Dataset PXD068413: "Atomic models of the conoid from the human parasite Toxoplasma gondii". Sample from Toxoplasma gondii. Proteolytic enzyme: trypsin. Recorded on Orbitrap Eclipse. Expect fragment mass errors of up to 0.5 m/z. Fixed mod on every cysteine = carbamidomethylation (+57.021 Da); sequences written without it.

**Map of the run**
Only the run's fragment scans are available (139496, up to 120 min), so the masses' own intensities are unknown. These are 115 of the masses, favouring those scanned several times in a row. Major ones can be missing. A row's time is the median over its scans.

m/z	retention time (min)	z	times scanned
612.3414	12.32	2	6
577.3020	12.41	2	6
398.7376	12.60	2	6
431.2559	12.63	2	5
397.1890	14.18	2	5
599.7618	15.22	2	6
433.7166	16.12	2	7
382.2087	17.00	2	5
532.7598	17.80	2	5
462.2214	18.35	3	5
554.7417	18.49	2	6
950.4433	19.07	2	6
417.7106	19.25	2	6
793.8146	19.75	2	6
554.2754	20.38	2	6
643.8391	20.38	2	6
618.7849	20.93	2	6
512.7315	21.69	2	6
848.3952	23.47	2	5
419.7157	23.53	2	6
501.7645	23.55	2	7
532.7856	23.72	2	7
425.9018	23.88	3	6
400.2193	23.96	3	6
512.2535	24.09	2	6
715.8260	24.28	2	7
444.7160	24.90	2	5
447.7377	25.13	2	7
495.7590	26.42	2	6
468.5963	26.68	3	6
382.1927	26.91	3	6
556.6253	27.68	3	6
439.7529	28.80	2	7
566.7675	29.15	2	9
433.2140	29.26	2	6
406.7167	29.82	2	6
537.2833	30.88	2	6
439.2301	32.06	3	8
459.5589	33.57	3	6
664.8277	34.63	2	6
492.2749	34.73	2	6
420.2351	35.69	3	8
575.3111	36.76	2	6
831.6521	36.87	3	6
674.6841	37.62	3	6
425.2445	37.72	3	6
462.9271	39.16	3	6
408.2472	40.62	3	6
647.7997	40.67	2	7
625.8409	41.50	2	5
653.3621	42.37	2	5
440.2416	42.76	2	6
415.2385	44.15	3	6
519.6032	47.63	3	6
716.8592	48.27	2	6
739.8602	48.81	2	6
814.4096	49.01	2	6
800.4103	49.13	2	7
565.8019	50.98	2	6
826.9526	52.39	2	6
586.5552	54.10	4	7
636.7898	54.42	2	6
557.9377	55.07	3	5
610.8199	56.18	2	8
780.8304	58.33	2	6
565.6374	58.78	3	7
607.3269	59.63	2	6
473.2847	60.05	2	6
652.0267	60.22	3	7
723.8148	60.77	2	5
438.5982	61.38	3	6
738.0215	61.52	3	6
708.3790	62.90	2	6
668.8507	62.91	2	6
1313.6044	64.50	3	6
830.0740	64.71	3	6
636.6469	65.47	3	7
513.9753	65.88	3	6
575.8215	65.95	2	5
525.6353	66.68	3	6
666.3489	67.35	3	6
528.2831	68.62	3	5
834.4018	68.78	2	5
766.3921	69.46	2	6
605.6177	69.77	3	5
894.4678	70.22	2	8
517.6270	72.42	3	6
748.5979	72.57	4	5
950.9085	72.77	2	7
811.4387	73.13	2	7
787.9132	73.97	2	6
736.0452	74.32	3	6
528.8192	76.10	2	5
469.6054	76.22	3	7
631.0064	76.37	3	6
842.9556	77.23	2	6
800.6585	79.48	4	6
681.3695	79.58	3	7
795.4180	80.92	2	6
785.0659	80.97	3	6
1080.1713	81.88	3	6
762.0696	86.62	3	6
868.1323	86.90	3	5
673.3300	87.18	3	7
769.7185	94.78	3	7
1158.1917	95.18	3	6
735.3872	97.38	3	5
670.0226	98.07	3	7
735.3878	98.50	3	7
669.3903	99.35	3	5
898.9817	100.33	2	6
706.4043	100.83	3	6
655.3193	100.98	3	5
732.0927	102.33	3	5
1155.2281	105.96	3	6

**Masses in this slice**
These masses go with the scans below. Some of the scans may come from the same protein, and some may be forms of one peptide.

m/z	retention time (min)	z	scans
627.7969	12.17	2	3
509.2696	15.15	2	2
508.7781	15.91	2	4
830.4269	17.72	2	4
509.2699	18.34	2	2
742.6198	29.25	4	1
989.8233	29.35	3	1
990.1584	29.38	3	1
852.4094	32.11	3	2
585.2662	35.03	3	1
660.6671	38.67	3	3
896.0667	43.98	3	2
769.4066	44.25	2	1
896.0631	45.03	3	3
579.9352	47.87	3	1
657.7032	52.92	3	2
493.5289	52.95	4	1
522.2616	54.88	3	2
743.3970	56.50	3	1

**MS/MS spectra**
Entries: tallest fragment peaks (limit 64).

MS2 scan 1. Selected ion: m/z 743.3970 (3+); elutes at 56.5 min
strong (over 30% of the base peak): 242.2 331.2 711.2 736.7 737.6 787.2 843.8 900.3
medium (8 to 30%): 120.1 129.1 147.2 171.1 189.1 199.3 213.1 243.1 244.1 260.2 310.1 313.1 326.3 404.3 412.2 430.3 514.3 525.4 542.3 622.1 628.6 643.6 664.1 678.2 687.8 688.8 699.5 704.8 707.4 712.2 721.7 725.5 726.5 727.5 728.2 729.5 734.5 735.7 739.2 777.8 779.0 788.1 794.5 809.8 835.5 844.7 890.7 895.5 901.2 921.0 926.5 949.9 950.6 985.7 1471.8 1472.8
Ion assignments: 147.2 [y1]; 244.1 [y2]; 404.3 [y3]; 687.8 [y11++]; 1471.8 [y12]; 736.7 [y12++]; 787.2 [y13++]; 843.8 [y14++]; 900.3 [y15++]; 949.9 [y16++]; 189.1 [b2]; 260.2 [b3]; 331.2 [b4]; 430.3 [b5]; 129.1 [y1-H2O]; 514.3 [y4-H2O]; 171.1 [b2-H2O]; 242.2 [b3-H2O]; 313.1 [b4-H2O]; 412.2 [b5-H2O]; 525.4 [b6-H2O or y13+++]; 729.5 [a8 or y6-NH3]; 120.1 [immonium F]; 1472.8 [y12 isotope]
Best match: STAAVILTPTENHFTLKCPK
Est. probability: 99%

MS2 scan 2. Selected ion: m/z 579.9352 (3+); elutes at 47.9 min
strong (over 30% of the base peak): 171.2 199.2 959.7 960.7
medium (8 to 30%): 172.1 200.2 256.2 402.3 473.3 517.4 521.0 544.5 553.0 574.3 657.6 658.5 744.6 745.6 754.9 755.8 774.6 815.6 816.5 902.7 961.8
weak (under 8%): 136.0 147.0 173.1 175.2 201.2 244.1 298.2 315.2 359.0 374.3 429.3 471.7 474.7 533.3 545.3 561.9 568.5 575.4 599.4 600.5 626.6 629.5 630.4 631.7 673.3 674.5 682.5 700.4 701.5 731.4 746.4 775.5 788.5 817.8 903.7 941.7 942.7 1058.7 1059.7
Ion assignments: 175.2 [y1]; 374.3 [y3]; 473.3 [y4]; 774.6 [y7]; 626.6 [y11++]; 533.3 [b10++]; 574.3 [y5 or b6]; 775.5 [y7 isotope]
Best match: GDDAQSCMVTVTVQAR
Est. probability: 90%

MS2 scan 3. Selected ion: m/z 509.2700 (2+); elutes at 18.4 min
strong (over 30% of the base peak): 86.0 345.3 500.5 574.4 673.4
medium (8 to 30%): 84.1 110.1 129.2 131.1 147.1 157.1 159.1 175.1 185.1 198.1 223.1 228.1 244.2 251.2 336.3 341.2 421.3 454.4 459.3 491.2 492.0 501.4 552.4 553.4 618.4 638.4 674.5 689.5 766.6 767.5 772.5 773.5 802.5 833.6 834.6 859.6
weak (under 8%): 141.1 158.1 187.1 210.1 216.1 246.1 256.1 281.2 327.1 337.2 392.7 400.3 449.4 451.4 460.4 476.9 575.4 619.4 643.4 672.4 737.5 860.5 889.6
Ion assignments: 175.1 [y1]; 345.3 [y3]; 460.4 [y4]; 574.4 [y5]; 673.4 [y6]; 772.5 [y7]; 859.6 [y8]; 159.1 [b2]; 157.1 [y1-H2O]; 141.1 [b2-H2O]; 500.5 [p-H2O++]; 575.4 [y5 isotope]; 674.5 [y6 isotope]; 773.5 [y7 isotope]; 860.5 [y8 isotope]
Best match: ASSVVNN[Deamidated]VAR
Est. probability: 40%
Alternative assignments: ASSVVN[Deamidated]NVAR, probability 10%; anything else, probability 50%

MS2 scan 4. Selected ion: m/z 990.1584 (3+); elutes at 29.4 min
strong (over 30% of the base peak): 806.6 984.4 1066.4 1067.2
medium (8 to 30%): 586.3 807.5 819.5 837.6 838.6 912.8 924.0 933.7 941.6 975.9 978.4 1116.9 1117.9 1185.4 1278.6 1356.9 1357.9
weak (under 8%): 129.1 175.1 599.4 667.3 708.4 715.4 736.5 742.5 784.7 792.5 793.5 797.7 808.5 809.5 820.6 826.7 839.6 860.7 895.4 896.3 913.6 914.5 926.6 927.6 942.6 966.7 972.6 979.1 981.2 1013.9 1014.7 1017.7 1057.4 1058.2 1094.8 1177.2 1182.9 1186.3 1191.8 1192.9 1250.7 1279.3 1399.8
Ion assignments: 175.1 [y1]; 586.3 [y5]; 715.4 [y6]; 941.6 [y8]; 742.5 [y12++]; 806.6 [y13++]; 912.8 [y15++]; 1066.4 [y18++]; 1185.4 [y20++]; 1278.6 [y22++]; 1399.8 [y25++]; 933.7 [y25+++]; 599.4 [b7]; 736.5 [b8]; 837.6 [b9]; 1356.9 [b14]; 819.5 [b9-H2O]; 1116.9 [a12 or y19++]; 984.4 [p-H2O+++]; 838.6 [b9 isotope]; 942.6 [y8 isotope]; 1357.9 [b14 isotope]
Best match: AVGGKGEHTPPLPDERQ[Deamidated]QEPEEPVSQR
Est. probability: 30%
Alternative assignments: AVGGKGEHTPPLPDERQQ[Deamidated]EPEEPVSQR, probability 30%; AVGGKGEHTPPLPDERQQEPEEPVSQR at M+1, probability 25%

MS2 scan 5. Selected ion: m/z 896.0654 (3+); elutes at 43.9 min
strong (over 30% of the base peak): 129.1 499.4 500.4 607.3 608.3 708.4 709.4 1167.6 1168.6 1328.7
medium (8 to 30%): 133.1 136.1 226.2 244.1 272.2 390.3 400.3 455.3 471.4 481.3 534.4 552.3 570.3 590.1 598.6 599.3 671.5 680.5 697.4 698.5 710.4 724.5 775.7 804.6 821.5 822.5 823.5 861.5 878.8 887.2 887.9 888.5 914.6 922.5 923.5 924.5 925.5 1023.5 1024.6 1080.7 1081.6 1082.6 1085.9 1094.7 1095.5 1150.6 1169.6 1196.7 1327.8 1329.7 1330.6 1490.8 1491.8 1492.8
Ion assignments: 390.3 [y3]; 607.3 [y5]; 708.4 [y6]; 821.5 [y7]; 922.5 [y8]; 1023.5 [y9]; 1080.7 [y10]; 1167.6 [y11]; 1327.8 [y12]; 1490.8 [y13]; 1094.7 [y19++]; 272.2 [b3]; 400.3 [b4]; 499.4 [b5]; 724.5 [b7]; 1196.7 [b11]; 680.5 [b12++]; 129.1 [y1-H2O]; 1150.6 [y11-NH3]; 481.3 [b5-H2O]; 822.5 [b8-NH3]; 671.5 [b12-H2O++]; 471.4 [a5]; 136.1 [immonium Y]; 500.4 [b5 isotope]; 823.5 [b8-NH3 isotope]
Best match: DGVKVPQDNN[Deamidated]QYCSGTTLTGCNEK
Est. probability: 45%
Alternative assignments: DGVKVPQDN[Deamidated]NQYCSGTTLTGCNEK, probability 30%; DGVKVPQDNNQ[Deamidated]YCSGTTLTGCNEK, probability 20%

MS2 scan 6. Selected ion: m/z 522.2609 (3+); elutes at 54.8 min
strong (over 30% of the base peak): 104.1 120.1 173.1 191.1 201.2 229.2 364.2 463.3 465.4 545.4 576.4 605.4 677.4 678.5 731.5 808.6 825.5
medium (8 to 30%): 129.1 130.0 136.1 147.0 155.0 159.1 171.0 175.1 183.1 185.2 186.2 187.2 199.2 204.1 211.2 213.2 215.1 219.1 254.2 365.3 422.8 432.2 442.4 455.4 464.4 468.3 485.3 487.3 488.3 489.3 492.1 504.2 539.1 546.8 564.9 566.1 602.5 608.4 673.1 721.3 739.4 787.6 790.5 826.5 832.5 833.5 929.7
Ion assignments: 147.0 [y1]; 204.1 [y2]; 364.2 [y3]; 463.3 [y4]; 576.4 [y5]; 677.4 [y6]; 808.6 [y7]; 455.4 [y8++]; 201.2 [b2]; 129.1 [y1-H2O]; 739.4 [b8-H2O]; 173.1 [a2]; 104.1 [immonium M]; 365.3 [y3 isotope]; 464.4 [y4 isotope]; 678.5 [y6 isotope]
Best match: LSAEGPTTMTLVCGK
Est. probability: 99%

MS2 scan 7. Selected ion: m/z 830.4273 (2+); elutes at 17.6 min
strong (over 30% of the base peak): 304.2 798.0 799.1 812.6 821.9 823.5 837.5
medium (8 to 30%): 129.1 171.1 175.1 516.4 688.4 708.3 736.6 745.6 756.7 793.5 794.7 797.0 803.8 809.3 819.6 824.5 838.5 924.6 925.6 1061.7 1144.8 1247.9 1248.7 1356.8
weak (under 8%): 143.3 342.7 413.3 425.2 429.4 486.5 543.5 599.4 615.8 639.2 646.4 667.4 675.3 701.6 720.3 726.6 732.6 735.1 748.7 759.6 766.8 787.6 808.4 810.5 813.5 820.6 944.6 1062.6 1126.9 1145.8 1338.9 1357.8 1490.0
Ion assignments: 175.1 [y1]; 304.2 [y2]; 516.4 [y4]; 726.6 [y6]; 823.5 [y7]; 924.6 [y8]; 1061.7 [y9]; 688.4 [y12++]; 1490.0 [y14]; 745.6 [y14++]; 171.1 [b2]; 413.3 [b5]; 599.4 [b7]; 837.5 [b9]; 1144.8 [b12]; 1356.8 [b14]; 819.6 [b9-H2O]; 1338.9 [b14-H2O]; 143.3 [a2]; 736.6 [b8 or y14-H2O++]; 821.9 [p-H2O++]; 824.5 [y7 isotope]; 838.5 [b9 isotope]; 925.6 [y8 isotope]; 1062.6 [y9 isotope]; 1145.8 [b12 isotope]
Best match: AVGGKGEHTPPLPDER
Est. probability: 99%

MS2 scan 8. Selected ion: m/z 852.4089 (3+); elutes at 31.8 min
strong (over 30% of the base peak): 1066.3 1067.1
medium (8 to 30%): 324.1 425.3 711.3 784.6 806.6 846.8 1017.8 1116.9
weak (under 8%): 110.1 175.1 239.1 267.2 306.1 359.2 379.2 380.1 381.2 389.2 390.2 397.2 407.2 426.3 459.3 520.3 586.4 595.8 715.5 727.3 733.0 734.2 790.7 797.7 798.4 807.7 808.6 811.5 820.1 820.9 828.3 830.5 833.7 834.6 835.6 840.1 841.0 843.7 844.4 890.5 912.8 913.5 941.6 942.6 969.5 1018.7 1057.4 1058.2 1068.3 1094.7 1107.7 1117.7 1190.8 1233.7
Ion assignments: 175.1 [y1]; 586.4 [y5]; 715.5 [y6]; 941.6 [y8]; 806.6 [y13++]; 1017.8 [y17++]; 1066.3 [y18++]; 711.3 [y18+++]; 1116.9 [y19++]; 324.1 [b3]; 425.3 [b4]; 733.0 [y12-H2O++]; 1107.7 [y19-H2O++]; 784.6 [y20-H2O+++]; 306.1 [b3-H2O]; 407.2 [b4-H2O]; 846.8 [p-H2O+++]; 110.1 [immonium H]; 426.3 [b4 isotope]; 942.6 [y8 isotope]
Best match: GEHTPPLPDERQQEPEEPVSQR
Est. probability: 99%

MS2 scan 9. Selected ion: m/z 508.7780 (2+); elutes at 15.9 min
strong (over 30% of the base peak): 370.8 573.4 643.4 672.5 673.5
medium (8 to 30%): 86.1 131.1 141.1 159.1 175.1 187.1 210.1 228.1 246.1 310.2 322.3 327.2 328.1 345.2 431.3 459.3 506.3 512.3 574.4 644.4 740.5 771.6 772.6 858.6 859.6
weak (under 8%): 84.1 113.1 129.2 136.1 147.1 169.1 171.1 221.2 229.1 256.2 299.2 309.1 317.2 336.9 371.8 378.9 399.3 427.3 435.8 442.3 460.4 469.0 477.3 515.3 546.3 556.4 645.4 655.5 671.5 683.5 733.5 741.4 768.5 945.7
Ion assignments: 175.1 [y1]; 459.3 [y4]; 573.4 [y5]; 672.5 [y6]; 771.6 [y7]; 858.6 [y8]; 945.7 [y9]; 159.1 [b2]; 442.3 [y4-NH3]; 556.4 [y5-NH3]; 141.1 [b2-H2O]; 228.1 [b3-H2O]; 327.2 [b4-H2O]; 131.1 [a2]; 317.2 [a4]; 246.1 [b3 or y2]; 345.2 [b4 or y3]; 460.4 [y4 isotope]; 574.4 [y5 isotope]; 673.5 [y6 isotope]; 772.6 [y7 isotope]; 859.6 [y8 isotope]
Best match: ASSVVNNVAR
Est. probability: 99%

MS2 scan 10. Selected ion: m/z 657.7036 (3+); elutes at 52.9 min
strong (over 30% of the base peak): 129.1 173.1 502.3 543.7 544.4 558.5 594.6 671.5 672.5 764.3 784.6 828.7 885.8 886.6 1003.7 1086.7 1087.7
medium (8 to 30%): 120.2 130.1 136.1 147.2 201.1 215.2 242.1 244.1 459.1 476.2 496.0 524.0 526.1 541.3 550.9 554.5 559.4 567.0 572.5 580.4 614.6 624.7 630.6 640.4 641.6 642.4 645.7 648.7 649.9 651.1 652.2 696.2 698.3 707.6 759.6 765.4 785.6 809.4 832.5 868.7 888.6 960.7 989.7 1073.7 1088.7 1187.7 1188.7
Ion assignments: 147.2 [y1]; 759.6 [y6]; 888.6 [y7]; 989.7 [y8]; 1086.7 [y9]; 543.7 [y9++]; 1187.7 [y10]; 594.6 [y10++]; 651.1 [y11++]; 707.6 [y12++]; 558.5 [b6]; 671.5 [b7]; 784.6 [b8]; 885.8 [b9]; 120.2 [immonium F]; 559.4 [b6 isotope]; 785.6 [b8 isotope]; 886.6 [b9 isotope]; 1087.7 [y9 isotope]
Best match: KSTAAVILTPTENHFTLK
Est. probability: 99%

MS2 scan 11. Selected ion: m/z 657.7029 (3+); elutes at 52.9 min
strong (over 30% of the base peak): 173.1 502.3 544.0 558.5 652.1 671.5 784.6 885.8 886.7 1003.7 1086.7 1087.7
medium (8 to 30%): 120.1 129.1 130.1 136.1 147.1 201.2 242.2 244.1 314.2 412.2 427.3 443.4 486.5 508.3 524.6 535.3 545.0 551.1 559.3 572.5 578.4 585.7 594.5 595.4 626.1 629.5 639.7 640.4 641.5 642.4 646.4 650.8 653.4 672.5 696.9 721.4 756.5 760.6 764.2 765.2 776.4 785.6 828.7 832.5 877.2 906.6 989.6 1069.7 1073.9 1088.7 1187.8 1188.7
The same precursor as scan 10 and at about the same time. Recurring here: that scan's b8, b9, y1, y8, y9, y9++, y10 and y10++.
Ion assignments: 147.1 [y1]; 989.6 [y8]; 1086.7 [y9]; 544.0 [y9++]; 1187.8 [y10]; 594.5 [y10++]; 558.5 [b6]; 671.5 [b7]; 784.6 [b8]; 885.8 [b9]; 443.4 [b9++]; 1069.7 [y9-NH3]; 652.1 [p-H2O+++]; 120.1 [immonium F]; 559.3 [b6 isotope]; 672.5 [b7 isotope]; 785.6 [b8 isotope]; 886.7 [b9 isotope]; 1087.7 [y9 isotope]; 1188.7 [y10 isotope]
Best match: KSTAAVILTPTENHFTLK
Est. probability: 99%

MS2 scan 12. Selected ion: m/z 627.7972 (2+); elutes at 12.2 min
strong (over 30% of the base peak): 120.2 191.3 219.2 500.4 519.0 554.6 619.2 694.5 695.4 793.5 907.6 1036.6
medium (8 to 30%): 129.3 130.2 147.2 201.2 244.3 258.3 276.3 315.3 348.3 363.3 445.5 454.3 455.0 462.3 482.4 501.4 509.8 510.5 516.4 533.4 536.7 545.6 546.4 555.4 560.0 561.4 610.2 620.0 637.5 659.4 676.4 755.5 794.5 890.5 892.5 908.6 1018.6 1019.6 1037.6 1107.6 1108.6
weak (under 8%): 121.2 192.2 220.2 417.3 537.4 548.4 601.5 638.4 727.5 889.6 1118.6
Ion assignments: 147.2 [y1]; 276.3 [y2]; 363.3 [y3]; 500.4 [y4]; 637.5 [y5]; 694.5 [y6]; 793.5 [y7]; 907.6 [y8]; 454.3 [y8++]; 1036.6 [y9]; 519.0 [y9++]; 1107.6 [y10]; 554.6 [y10++]; 219.2 [b2]; 348.3 [b3]; 462.3 [b4]; 561.4 [b5]; 755.5 [b7]; 892.5 [b8]; 1108.6 [b10]; 129.3 [y1-H2O]; 258.3 [y2-H2O]; 676.4 [y6-H2O]; 889.6 [y8-H2O]; 890.5 [y8-NH3]; 1018.6 [y9-H2O]; 201.2 [b2-H2O]; 601.5 [b6-NH3]; 191.3 [a2]; 533.4 [a5]; 727.5 [a7]; 619.2 [p-H2O++]; 501.4 [y4 isotope]; 638.4 [y5 isotope]; 695.4 [y6 isotope]; 794.5 [y7 isotope]; 908.6 [y8 isotope]; 1037.6 [y9 isotope]
Best match: FAENVGHHSEK
Est. probability: 99%

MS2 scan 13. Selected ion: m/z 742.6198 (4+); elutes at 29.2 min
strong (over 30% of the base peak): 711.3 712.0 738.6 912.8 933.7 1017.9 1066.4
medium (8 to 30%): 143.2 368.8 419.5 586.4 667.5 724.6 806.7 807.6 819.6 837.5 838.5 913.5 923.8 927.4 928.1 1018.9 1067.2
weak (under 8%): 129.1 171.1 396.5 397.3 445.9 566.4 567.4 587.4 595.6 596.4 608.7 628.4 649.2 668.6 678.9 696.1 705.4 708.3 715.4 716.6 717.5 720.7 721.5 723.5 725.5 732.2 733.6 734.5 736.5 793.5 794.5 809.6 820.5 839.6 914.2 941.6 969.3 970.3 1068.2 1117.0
Against scan 8, this peptide measures about 412.25 Da heavier. Shared peaks include that scan's y5, y6, y8, y13++, y17++, y18++ and y18+++. Shifted by that mass: scan 8's b3 to 736.5 (b8 here), b4 to 837.5 (b9 here).
Ion assignments: 586.4 [y5]; 715.4 [y6]; 941.6 [y8]; 806.7 [y13++]; 912.8 [y15++]; 1017.9 [y17++]; 1066.4 [y18++]; 711.3 [y18+++]; 171.1 [b2]; 736.5 [b8]; 368.8 [b8++]; 837.5 [b9]; 419.5 [b9++]; 819.6 [b9-H2O]; 143.2 [a2 or b4++]; 587.4 [y5 isotope]; 820.5 [b9-H2O isotope]; 838.5 [b9 isotope]
Best match: AVGGKGEHTPPLPDERQQEPEEPVSQR
Est. probability: 90%

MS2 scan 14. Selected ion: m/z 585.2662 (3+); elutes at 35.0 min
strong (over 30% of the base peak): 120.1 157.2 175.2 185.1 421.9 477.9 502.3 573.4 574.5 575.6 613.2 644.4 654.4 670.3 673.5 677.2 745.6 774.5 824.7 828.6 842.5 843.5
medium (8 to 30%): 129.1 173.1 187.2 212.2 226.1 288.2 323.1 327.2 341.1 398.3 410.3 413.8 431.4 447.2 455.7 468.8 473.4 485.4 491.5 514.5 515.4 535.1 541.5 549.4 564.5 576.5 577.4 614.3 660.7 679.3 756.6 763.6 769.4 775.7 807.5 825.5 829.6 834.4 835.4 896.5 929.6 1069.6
Against scan 2, the neutral mass is about 15.99 Da heavier. Recurring here: that scan's y1, y4 and y7. Shifted by that mass, divided by the ion's charge: scan 2's b10++ to 541.5.
Ion assignments: 175.2 [y1]; 473.4 [y4]; 574.5 [y5]; 673.5 [y6]; 774.5 [y7]; 173.1 [b2]; 288.2 [b3]; 541.5 [b10++]; 157.2 [y1-H2O]; 341.1 [b4-H2O]; 575.6 [y5 isotope]; 775.7 [y7 isotope]
Best match: GDDAQSCM[Oxidation]VTVTVQAR
Est. probability: 99%

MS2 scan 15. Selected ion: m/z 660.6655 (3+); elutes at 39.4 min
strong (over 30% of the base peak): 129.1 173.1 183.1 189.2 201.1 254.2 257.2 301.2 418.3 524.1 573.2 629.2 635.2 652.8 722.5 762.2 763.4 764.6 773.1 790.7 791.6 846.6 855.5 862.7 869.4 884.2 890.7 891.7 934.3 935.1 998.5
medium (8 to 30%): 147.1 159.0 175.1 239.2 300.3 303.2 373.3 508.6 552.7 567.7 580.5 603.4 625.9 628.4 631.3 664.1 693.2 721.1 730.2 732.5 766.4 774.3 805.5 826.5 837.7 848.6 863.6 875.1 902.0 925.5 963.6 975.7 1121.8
Ion assignments: 147.1 [y1]; 303.2 [y3]; 418.3 [y4]; 603.4 [y6]; 763.4 [y7]; 862.7 [y8]; 975.7 [y9]; 762.2 [y14++]; 508.6 [y14+++]; 790.7 [y15++]; 890.7 [y17++]; 934.3 [y18++]; 201.1 [b2]; 129.1 [y1-H2O]; 254.2 [b3-H2O]; 173.1 [a2]; 628.4 [a7]; 863.6 [y8 isotope]
Best match: LSAEGPTTM[Oxidation]TLVCGKDGVK
Est. probability: 99%

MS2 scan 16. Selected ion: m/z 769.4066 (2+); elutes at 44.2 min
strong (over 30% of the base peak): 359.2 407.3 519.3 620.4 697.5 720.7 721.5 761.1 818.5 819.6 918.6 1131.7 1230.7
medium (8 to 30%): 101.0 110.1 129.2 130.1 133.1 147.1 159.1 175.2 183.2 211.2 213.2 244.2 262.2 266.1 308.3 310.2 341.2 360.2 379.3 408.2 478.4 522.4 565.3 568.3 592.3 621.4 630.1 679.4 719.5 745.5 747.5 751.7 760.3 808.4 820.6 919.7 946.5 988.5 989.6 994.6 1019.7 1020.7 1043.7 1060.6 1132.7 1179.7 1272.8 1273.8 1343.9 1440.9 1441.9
Ion assignments: 147.1 [y1]; 262.2 [y2]; 359.2 [y3]; 519.3 [y4]; 620.4 [y5]; 719.5 [y6]; 818.5 [y7]; 946.5 [y8]; 1060.6 [y9]; 1131.7 [y10]; 1230.7 [y11]; 1343.9 [y12]; 1440.9 [y13]; 308.3 [b3]; 407.3 [b4]; 478.4 [b5]; 819.6 [b8]; 918.6 [b9]; 1019.7 [b10]; 1179.7 [b11]; 129.2 [y1-H2O]; 244.2 [y2-H2O]; 341.2 [y3-H2O]; 379.3 [a4]; 360.2 [y3 isotope]; 408.2 [b4 isotope]; 621.4 [y5 isotope]; 820.6 [b8 isotope]; 919.7 [b9 isotope]; 1020.7 [b10 isotope]; 1132.7 [y10 isotope]; 1441.9 [y13 isotope]
Best match: PPLVANQVVTCPDK
Est. probability: 99%

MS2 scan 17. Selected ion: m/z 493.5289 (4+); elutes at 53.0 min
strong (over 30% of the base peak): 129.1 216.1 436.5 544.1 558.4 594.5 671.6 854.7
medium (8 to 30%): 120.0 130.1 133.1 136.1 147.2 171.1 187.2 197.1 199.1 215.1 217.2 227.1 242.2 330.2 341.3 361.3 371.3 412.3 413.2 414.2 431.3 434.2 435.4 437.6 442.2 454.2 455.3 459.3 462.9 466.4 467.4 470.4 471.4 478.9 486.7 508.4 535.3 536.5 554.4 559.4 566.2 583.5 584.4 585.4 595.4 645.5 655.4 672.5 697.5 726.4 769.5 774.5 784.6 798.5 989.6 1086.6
Same neutral mass as scan 11, in a different charge state and at about the same time. Recurring here: scan 11's b6, b7, b8, y1, y8, y9, y9++ and y10++.
Ion assignments: 147.2 [y1]; 361.3 [y3]; 508.4 [y4]; 645.5 [y5]; 989.6 [y8]; 1086.6 [y9]; 544.1 [y9++]; 594.5 [y10++]; 216.1 [b2]; 459.3 [b5]; 558.4 [b6]; 671.6 [b7]; 784.6 [b8]; 129.1 [y1-H2O]; 371.3 [b4-NH3]; 431.3 [a5]; 120.0 [immonium F]; 559.4 [b6 isotope]; 672.5 [b7 isotope]
Best match: KSTAAVILTPTENHFTLK
Est. probability: 99%

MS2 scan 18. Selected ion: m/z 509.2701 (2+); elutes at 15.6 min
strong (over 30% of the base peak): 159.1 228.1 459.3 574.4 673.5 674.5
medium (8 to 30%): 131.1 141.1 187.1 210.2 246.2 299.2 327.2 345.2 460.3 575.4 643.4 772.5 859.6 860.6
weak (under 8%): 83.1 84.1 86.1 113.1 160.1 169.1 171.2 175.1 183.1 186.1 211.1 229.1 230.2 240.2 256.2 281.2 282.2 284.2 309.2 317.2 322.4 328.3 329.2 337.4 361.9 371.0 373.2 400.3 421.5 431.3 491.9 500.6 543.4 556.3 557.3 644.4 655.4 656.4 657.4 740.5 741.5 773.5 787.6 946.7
Ion assignments: 175.1 [y1]; 459.3 [y4]; 574.4 [y5]; 673.5 [y6]; 859.6 [y8]; 946.7 [y9]; 159.1 [b2]; 557.3 [y5-NH3]; 141.1 [b2-H2O]; 131.1 [a2]; 317.2 [a4]; 228.1 [b3-H2O or y2-H2O]; 246.2 [b3 or y2]; 327.2 [b4-H2O or y3-H2O]; 345.2 [b4 or y3]; 772.5 [y7 or b8]; 460.3 [y4 isotope]; 575.4 [y5 isotope]; 674.5 [y6 isotope]; 860.6 [y8 isotope]
Best match: ASSVVN[Deamidated]NVAR
Est. probability: 30%
Alternative assignments: ASSVVNN[Deamidated]VAR, probability 10%; anything else, probability 60%

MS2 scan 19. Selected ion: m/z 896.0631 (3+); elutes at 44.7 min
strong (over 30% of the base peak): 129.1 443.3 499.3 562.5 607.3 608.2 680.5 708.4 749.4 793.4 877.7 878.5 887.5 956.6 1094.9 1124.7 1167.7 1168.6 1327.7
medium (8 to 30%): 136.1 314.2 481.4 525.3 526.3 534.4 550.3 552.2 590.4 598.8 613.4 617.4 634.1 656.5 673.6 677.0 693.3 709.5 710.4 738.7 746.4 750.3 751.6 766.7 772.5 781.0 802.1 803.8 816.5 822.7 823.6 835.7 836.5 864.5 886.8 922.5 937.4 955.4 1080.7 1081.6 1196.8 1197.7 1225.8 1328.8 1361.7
Ion assignments: 550.3 [y4]; 607.3 [y5]; 708.4 [y6]; 922.5 [y8]; 1080.7 [y10]; 1167.7 [y11]; 1327.7 [y12]; 1094.9 [y19++]; 499.3 [b5]; 1196.8 [b11]; 598.8 [b11++]; 680.5 [b12++]; 803.8 [b14++]; 129.1 [y1-H2O]; 481.4 [b5-H2O]; 751.6 [b13-H2O++]; 136.1 [immonium Y]; 709.5 [y6 isotope]; 1081.6 [y10 isotope]; 1168.6 [y11 isotope]; 1197.7 [b11 isotope]; 1328.8 [y12 isotope]
Best match: DGVKVPQDN[Deamidated]NQYCSGTTLTGCNEK
Est. probability: 30%
Alternative assignments: DGVKVPQDNN[Deamidated]QYCSGTTLTGCNEK, probability 30%; DGVKVPQ[Deamidated]DNNQYCSGTTLTGCNEK, probability 15%; DGVKVPQDNNQ[Deamidated]YCSGTTLTGCNEK, probability 10%; anything else, probability 15%

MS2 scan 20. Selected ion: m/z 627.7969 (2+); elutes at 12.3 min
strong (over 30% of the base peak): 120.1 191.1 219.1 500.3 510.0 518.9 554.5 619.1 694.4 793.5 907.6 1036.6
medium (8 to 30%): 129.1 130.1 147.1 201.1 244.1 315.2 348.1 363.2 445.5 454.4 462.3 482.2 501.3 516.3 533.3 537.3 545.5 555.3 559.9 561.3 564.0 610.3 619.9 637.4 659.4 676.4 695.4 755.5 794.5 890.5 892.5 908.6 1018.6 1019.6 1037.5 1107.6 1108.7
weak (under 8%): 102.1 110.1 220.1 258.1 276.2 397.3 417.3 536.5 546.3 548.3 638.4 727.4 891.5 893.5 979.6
The same precursor as scan 12 and at about the same time. The peaks in common include that scan's y6, y7, y8, y8++, y9, y9++, y10 and y10++.
Ion assignments: 147.1 [y1]; 276.2 [y2]; 363.2 [y3]; 500.3 [y4]; 637.4 [y5]; 694.4 [y6]; 793.5 [y7]; 397.3 [y7++]; 907.6 [y8]; 454.4 [y8++]; 1036.6 [y9]; 518.9 [y9++]; 1107.6 [y10]; 554.5 [y10++]; 219.1 [b2]; 462.3 [b4]; 561.3 [b5]; 755.5 [b7]; 892.5 [b8]; 979.6 [b9]; 1108.7 [b10]; 129.1 [y1-H2O]; 258.1 [y2-H2O]; 676.4 [y6-H2O]; 890.5 [y8-NH3]; 201.1 [b2-H2O]; 191.1 [a2]; 727.4 [a7]; 348.1 [b3 or y6++]; 619.1 [p-H2O++]; 110.1 [immonium H]; 638.4 [y5 isotope]; 695.4 [y6 isotope]; 794.5 [y7 isotope]; 891.5 [y8-NH3 isotope]; 893.5 [b8 isotope]; 908.6 [y8 isotope]; 1037.5 [y9 isotope]
Best match: FAENVGHHSEK
Est. probability: 99%

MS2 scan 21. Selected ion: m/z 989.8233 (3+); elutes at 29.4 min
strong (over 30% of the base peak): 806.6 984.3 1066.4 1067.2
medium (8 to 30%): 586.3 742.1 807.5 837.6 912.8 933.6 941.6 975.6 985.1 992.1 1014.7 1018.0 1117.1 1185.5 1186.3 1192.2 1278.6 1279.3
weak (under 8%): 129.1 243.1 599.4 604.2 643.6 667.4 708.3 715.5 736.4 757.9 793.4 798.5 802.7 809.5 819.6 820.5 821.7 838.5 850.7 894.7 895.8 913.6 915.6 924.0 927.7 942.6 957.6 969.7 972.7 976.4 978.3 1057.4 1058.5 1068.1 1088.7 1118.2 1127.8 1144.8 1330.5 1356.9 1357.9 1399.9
The same neutral mass as scan 13, in a different charge state and at about the same time. The peaks in common include that scan's b9, y5, y6, y8, y13++, y15++, y17++ and y18++.
Ion assignments: 586.3 [y5]; 715.5 [y6]; 941.6 [y8]; 742.1 [y12++]; 806.6 [y13++]; 912.8 [y15++]; 1018.0 [y17++]; 1066.4 [y18++]; 1185.5 [y20++]; 1278.6 [y22++]; 933.6 [y25+++]; 599.4 [b7]; 736.4 [b8]; 837.6 [b9]; 1144.8 [b12]; 1356.9 [b14]; 821.7 [b16++]; 819.6 [b9-H2O]; 809.5 [a9]; 838.5 [b9 isotope]; 942.6 [y8 isotope]; 1357.9 [b14 isotope]
Best match: AVGGKGEHTPPLPDERQQEPEEPVSQR
Est. probability: 90%

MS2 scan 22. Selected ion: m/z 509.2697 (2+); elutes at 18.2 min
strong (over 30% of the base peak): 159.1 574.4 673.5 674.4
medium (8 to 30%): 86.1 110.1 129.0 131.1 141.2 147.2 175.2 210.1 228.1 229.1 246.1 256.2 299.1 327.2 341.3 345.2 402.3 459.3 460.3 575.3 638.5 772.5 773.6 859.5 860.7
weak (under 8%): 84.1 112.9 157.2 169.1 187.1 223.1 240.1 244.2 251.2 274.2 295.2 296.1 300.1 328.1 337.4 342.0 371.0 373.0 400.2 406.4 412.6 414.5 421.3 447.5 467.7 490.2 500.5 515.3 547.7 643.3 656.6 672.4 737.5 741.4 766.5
Ion assignments: 175.2 [y1]; 459.3 [y4]; 574.4 [y5]; 673.5 [y6]; 859.5 [y8]; 159.1 [b2]; 157.2 [y1-H2O]; 141.2 [b2-H2O]; 228.1 [b3-H2O]; 131.1 [a2]; 246.1 [b3 or y2]; 327.2 [b4-H2O or y3-H2O]; 345.2 [b4 or y3]; 772.5 [y7 or b8]; 460.3 [y4 isotope]; 575.3 [y5 isotope]; 674.4 [y6 isotope]; 860.7 [y8 isotope]
Best match: ASSVVN[Deamidated]NVAR
Est. probability: 40%
Alternative assignments: ASSVVNN[Deamidated]VAR, probability 30%; anything else, probability 30%

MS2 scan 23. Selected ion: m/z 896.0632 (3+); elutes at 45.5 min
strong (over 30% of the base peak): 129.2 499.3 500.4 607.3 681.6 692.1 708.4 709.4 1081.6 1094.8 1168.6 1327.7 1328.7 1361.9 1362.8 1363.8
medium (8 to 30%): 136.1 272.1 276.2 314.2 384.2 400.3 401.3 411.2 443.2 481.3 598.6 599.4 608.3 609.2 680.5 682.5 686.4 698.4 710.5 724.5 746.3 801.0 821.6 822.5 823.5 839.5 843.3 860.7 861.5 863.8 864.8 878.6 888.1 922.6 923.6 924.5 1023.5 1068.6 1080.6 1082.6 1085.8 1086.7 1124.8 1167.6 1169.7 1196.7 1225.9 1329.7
Ion assignments: 276.2 [y2]; 607.3 [y5]; 708.4 [y6]; 922.6 [y8]; 1023.5 [y9]; 1080.6 [y10]; 1167.6 [y11]; 1327.7 [y12]; 746.3 [y13++]; 1094.8 [y19++]; 272.1 [b3]; 400.3 [b4]; 499.3 [b5]; 724.5 [b7]; 839.5 [b8]; 1068.6 [b10]; 1196.7 [b11]; 680.5 [b12++]; 129.2 [y1-H2O]; 801.0 [y14-H2O++]; 481.3 [b5-H2O]; 1168.6 [a11]; 821.6 [y7 or b8-H2O]; 136.1 [immonium Y]; 500.4 [b5 isotope]; 1328.7 [y12 isotope]
Best match: DGVKVPQDNN[Deamidated]QYCSGTTLTGCNEK
Est. probability: 60%
Alternative assignments: DGVKVPQDN[Deamidated]NQYCSGTTLTGCNEK, probability 30%

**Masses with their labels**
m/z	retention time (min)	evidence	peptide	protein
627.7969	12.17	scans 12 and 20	FAENVGHHSEK	GRA2
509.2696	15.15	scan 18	ASSVVN[Deamidated]NVAR (only a guess)	Major surface antigen p30 (P13664), if the peptide is right
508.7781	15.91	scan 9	ASSVVNNVAR	Major surface antigen p30 (P13664)
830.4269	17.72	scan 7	AVGGKGEHTPPLPDER	GRA2
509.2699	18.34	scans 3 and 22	ASSVVNN[Deamidated]VAR (only a guess)	Major surface antigen p30 (P13664), if the peptide is right
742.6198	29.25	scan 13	AVGGKGEHTPPLPDERQQEPEEPVSQR	GRA2
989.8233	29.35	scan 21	AVGGKGEHTPPLPDERQQEPEEPVSQR	GRA2
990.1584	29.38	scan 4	AVGGKGEHTPPLPDERQ[Deamidated]QEPEEPVSQR (uncertain)	GRA2
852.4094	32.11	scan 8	GEHTPPLPDERQQEPEEPVSQR	GRA2
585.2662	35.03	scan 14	GDDAQSCM[Oxidation]VTVTVQAR	Major surface antigen p30 (P13664)
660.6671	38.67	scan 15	LSAEGPTTM[Oxidation]TLVCGKDGVK	Major surface antigen p30 (P13664)
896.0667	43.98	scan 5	DGVKVPQDNN[Deamidated]QYCSGTTLTGCNEK (site uncertain)	Major surface antigen p30 (P13664)
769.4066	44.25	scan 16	PPLVANQVVTCPDK	Major surface antigen p30 (P13664)
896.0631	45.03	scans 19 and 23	DGVKVPQDNN[Deamidated]QYCSGTTLTGCNEK (site uncertain)	Major surface antigen p30 (P13664)
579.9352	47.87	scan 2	GDDAQSCMVTVTVQAR	Major surface antigen p30 (P13664)
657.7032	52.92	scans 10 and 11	KSTAAVILTPTENHFTLK	Major surface antigen p30 (P13664)
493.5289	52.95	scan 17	KSTAAVILTPTENHFTLK	Major surface antigen p30 (P13664)
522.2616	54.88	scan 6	LSAEGPTTMTLVCGK	Major surface antigen p30 (P13664)
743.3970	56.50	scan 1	STAAVILTPTENHFTLKCPK	Major surface antigen p30 (P13664)

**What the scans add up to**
- Scans 1, 2, 5, 6, 9, 10, 11, 14, 15, 16, 17, 19 and 23: 8 peptides of Major surface antigen p30 (P13664). These scans cover residues 50-84, 164-189 and 203-241 of its 336 residues. Scans 3, 18 and 22 may belong here too.
- Scans 4, 7, 8, 12, 13, 20 and 21: 4 peptides of Dense granule protein 2 (GRA2, P13404). These scans cover residues 48-74 and 89-99 of its 185 residues.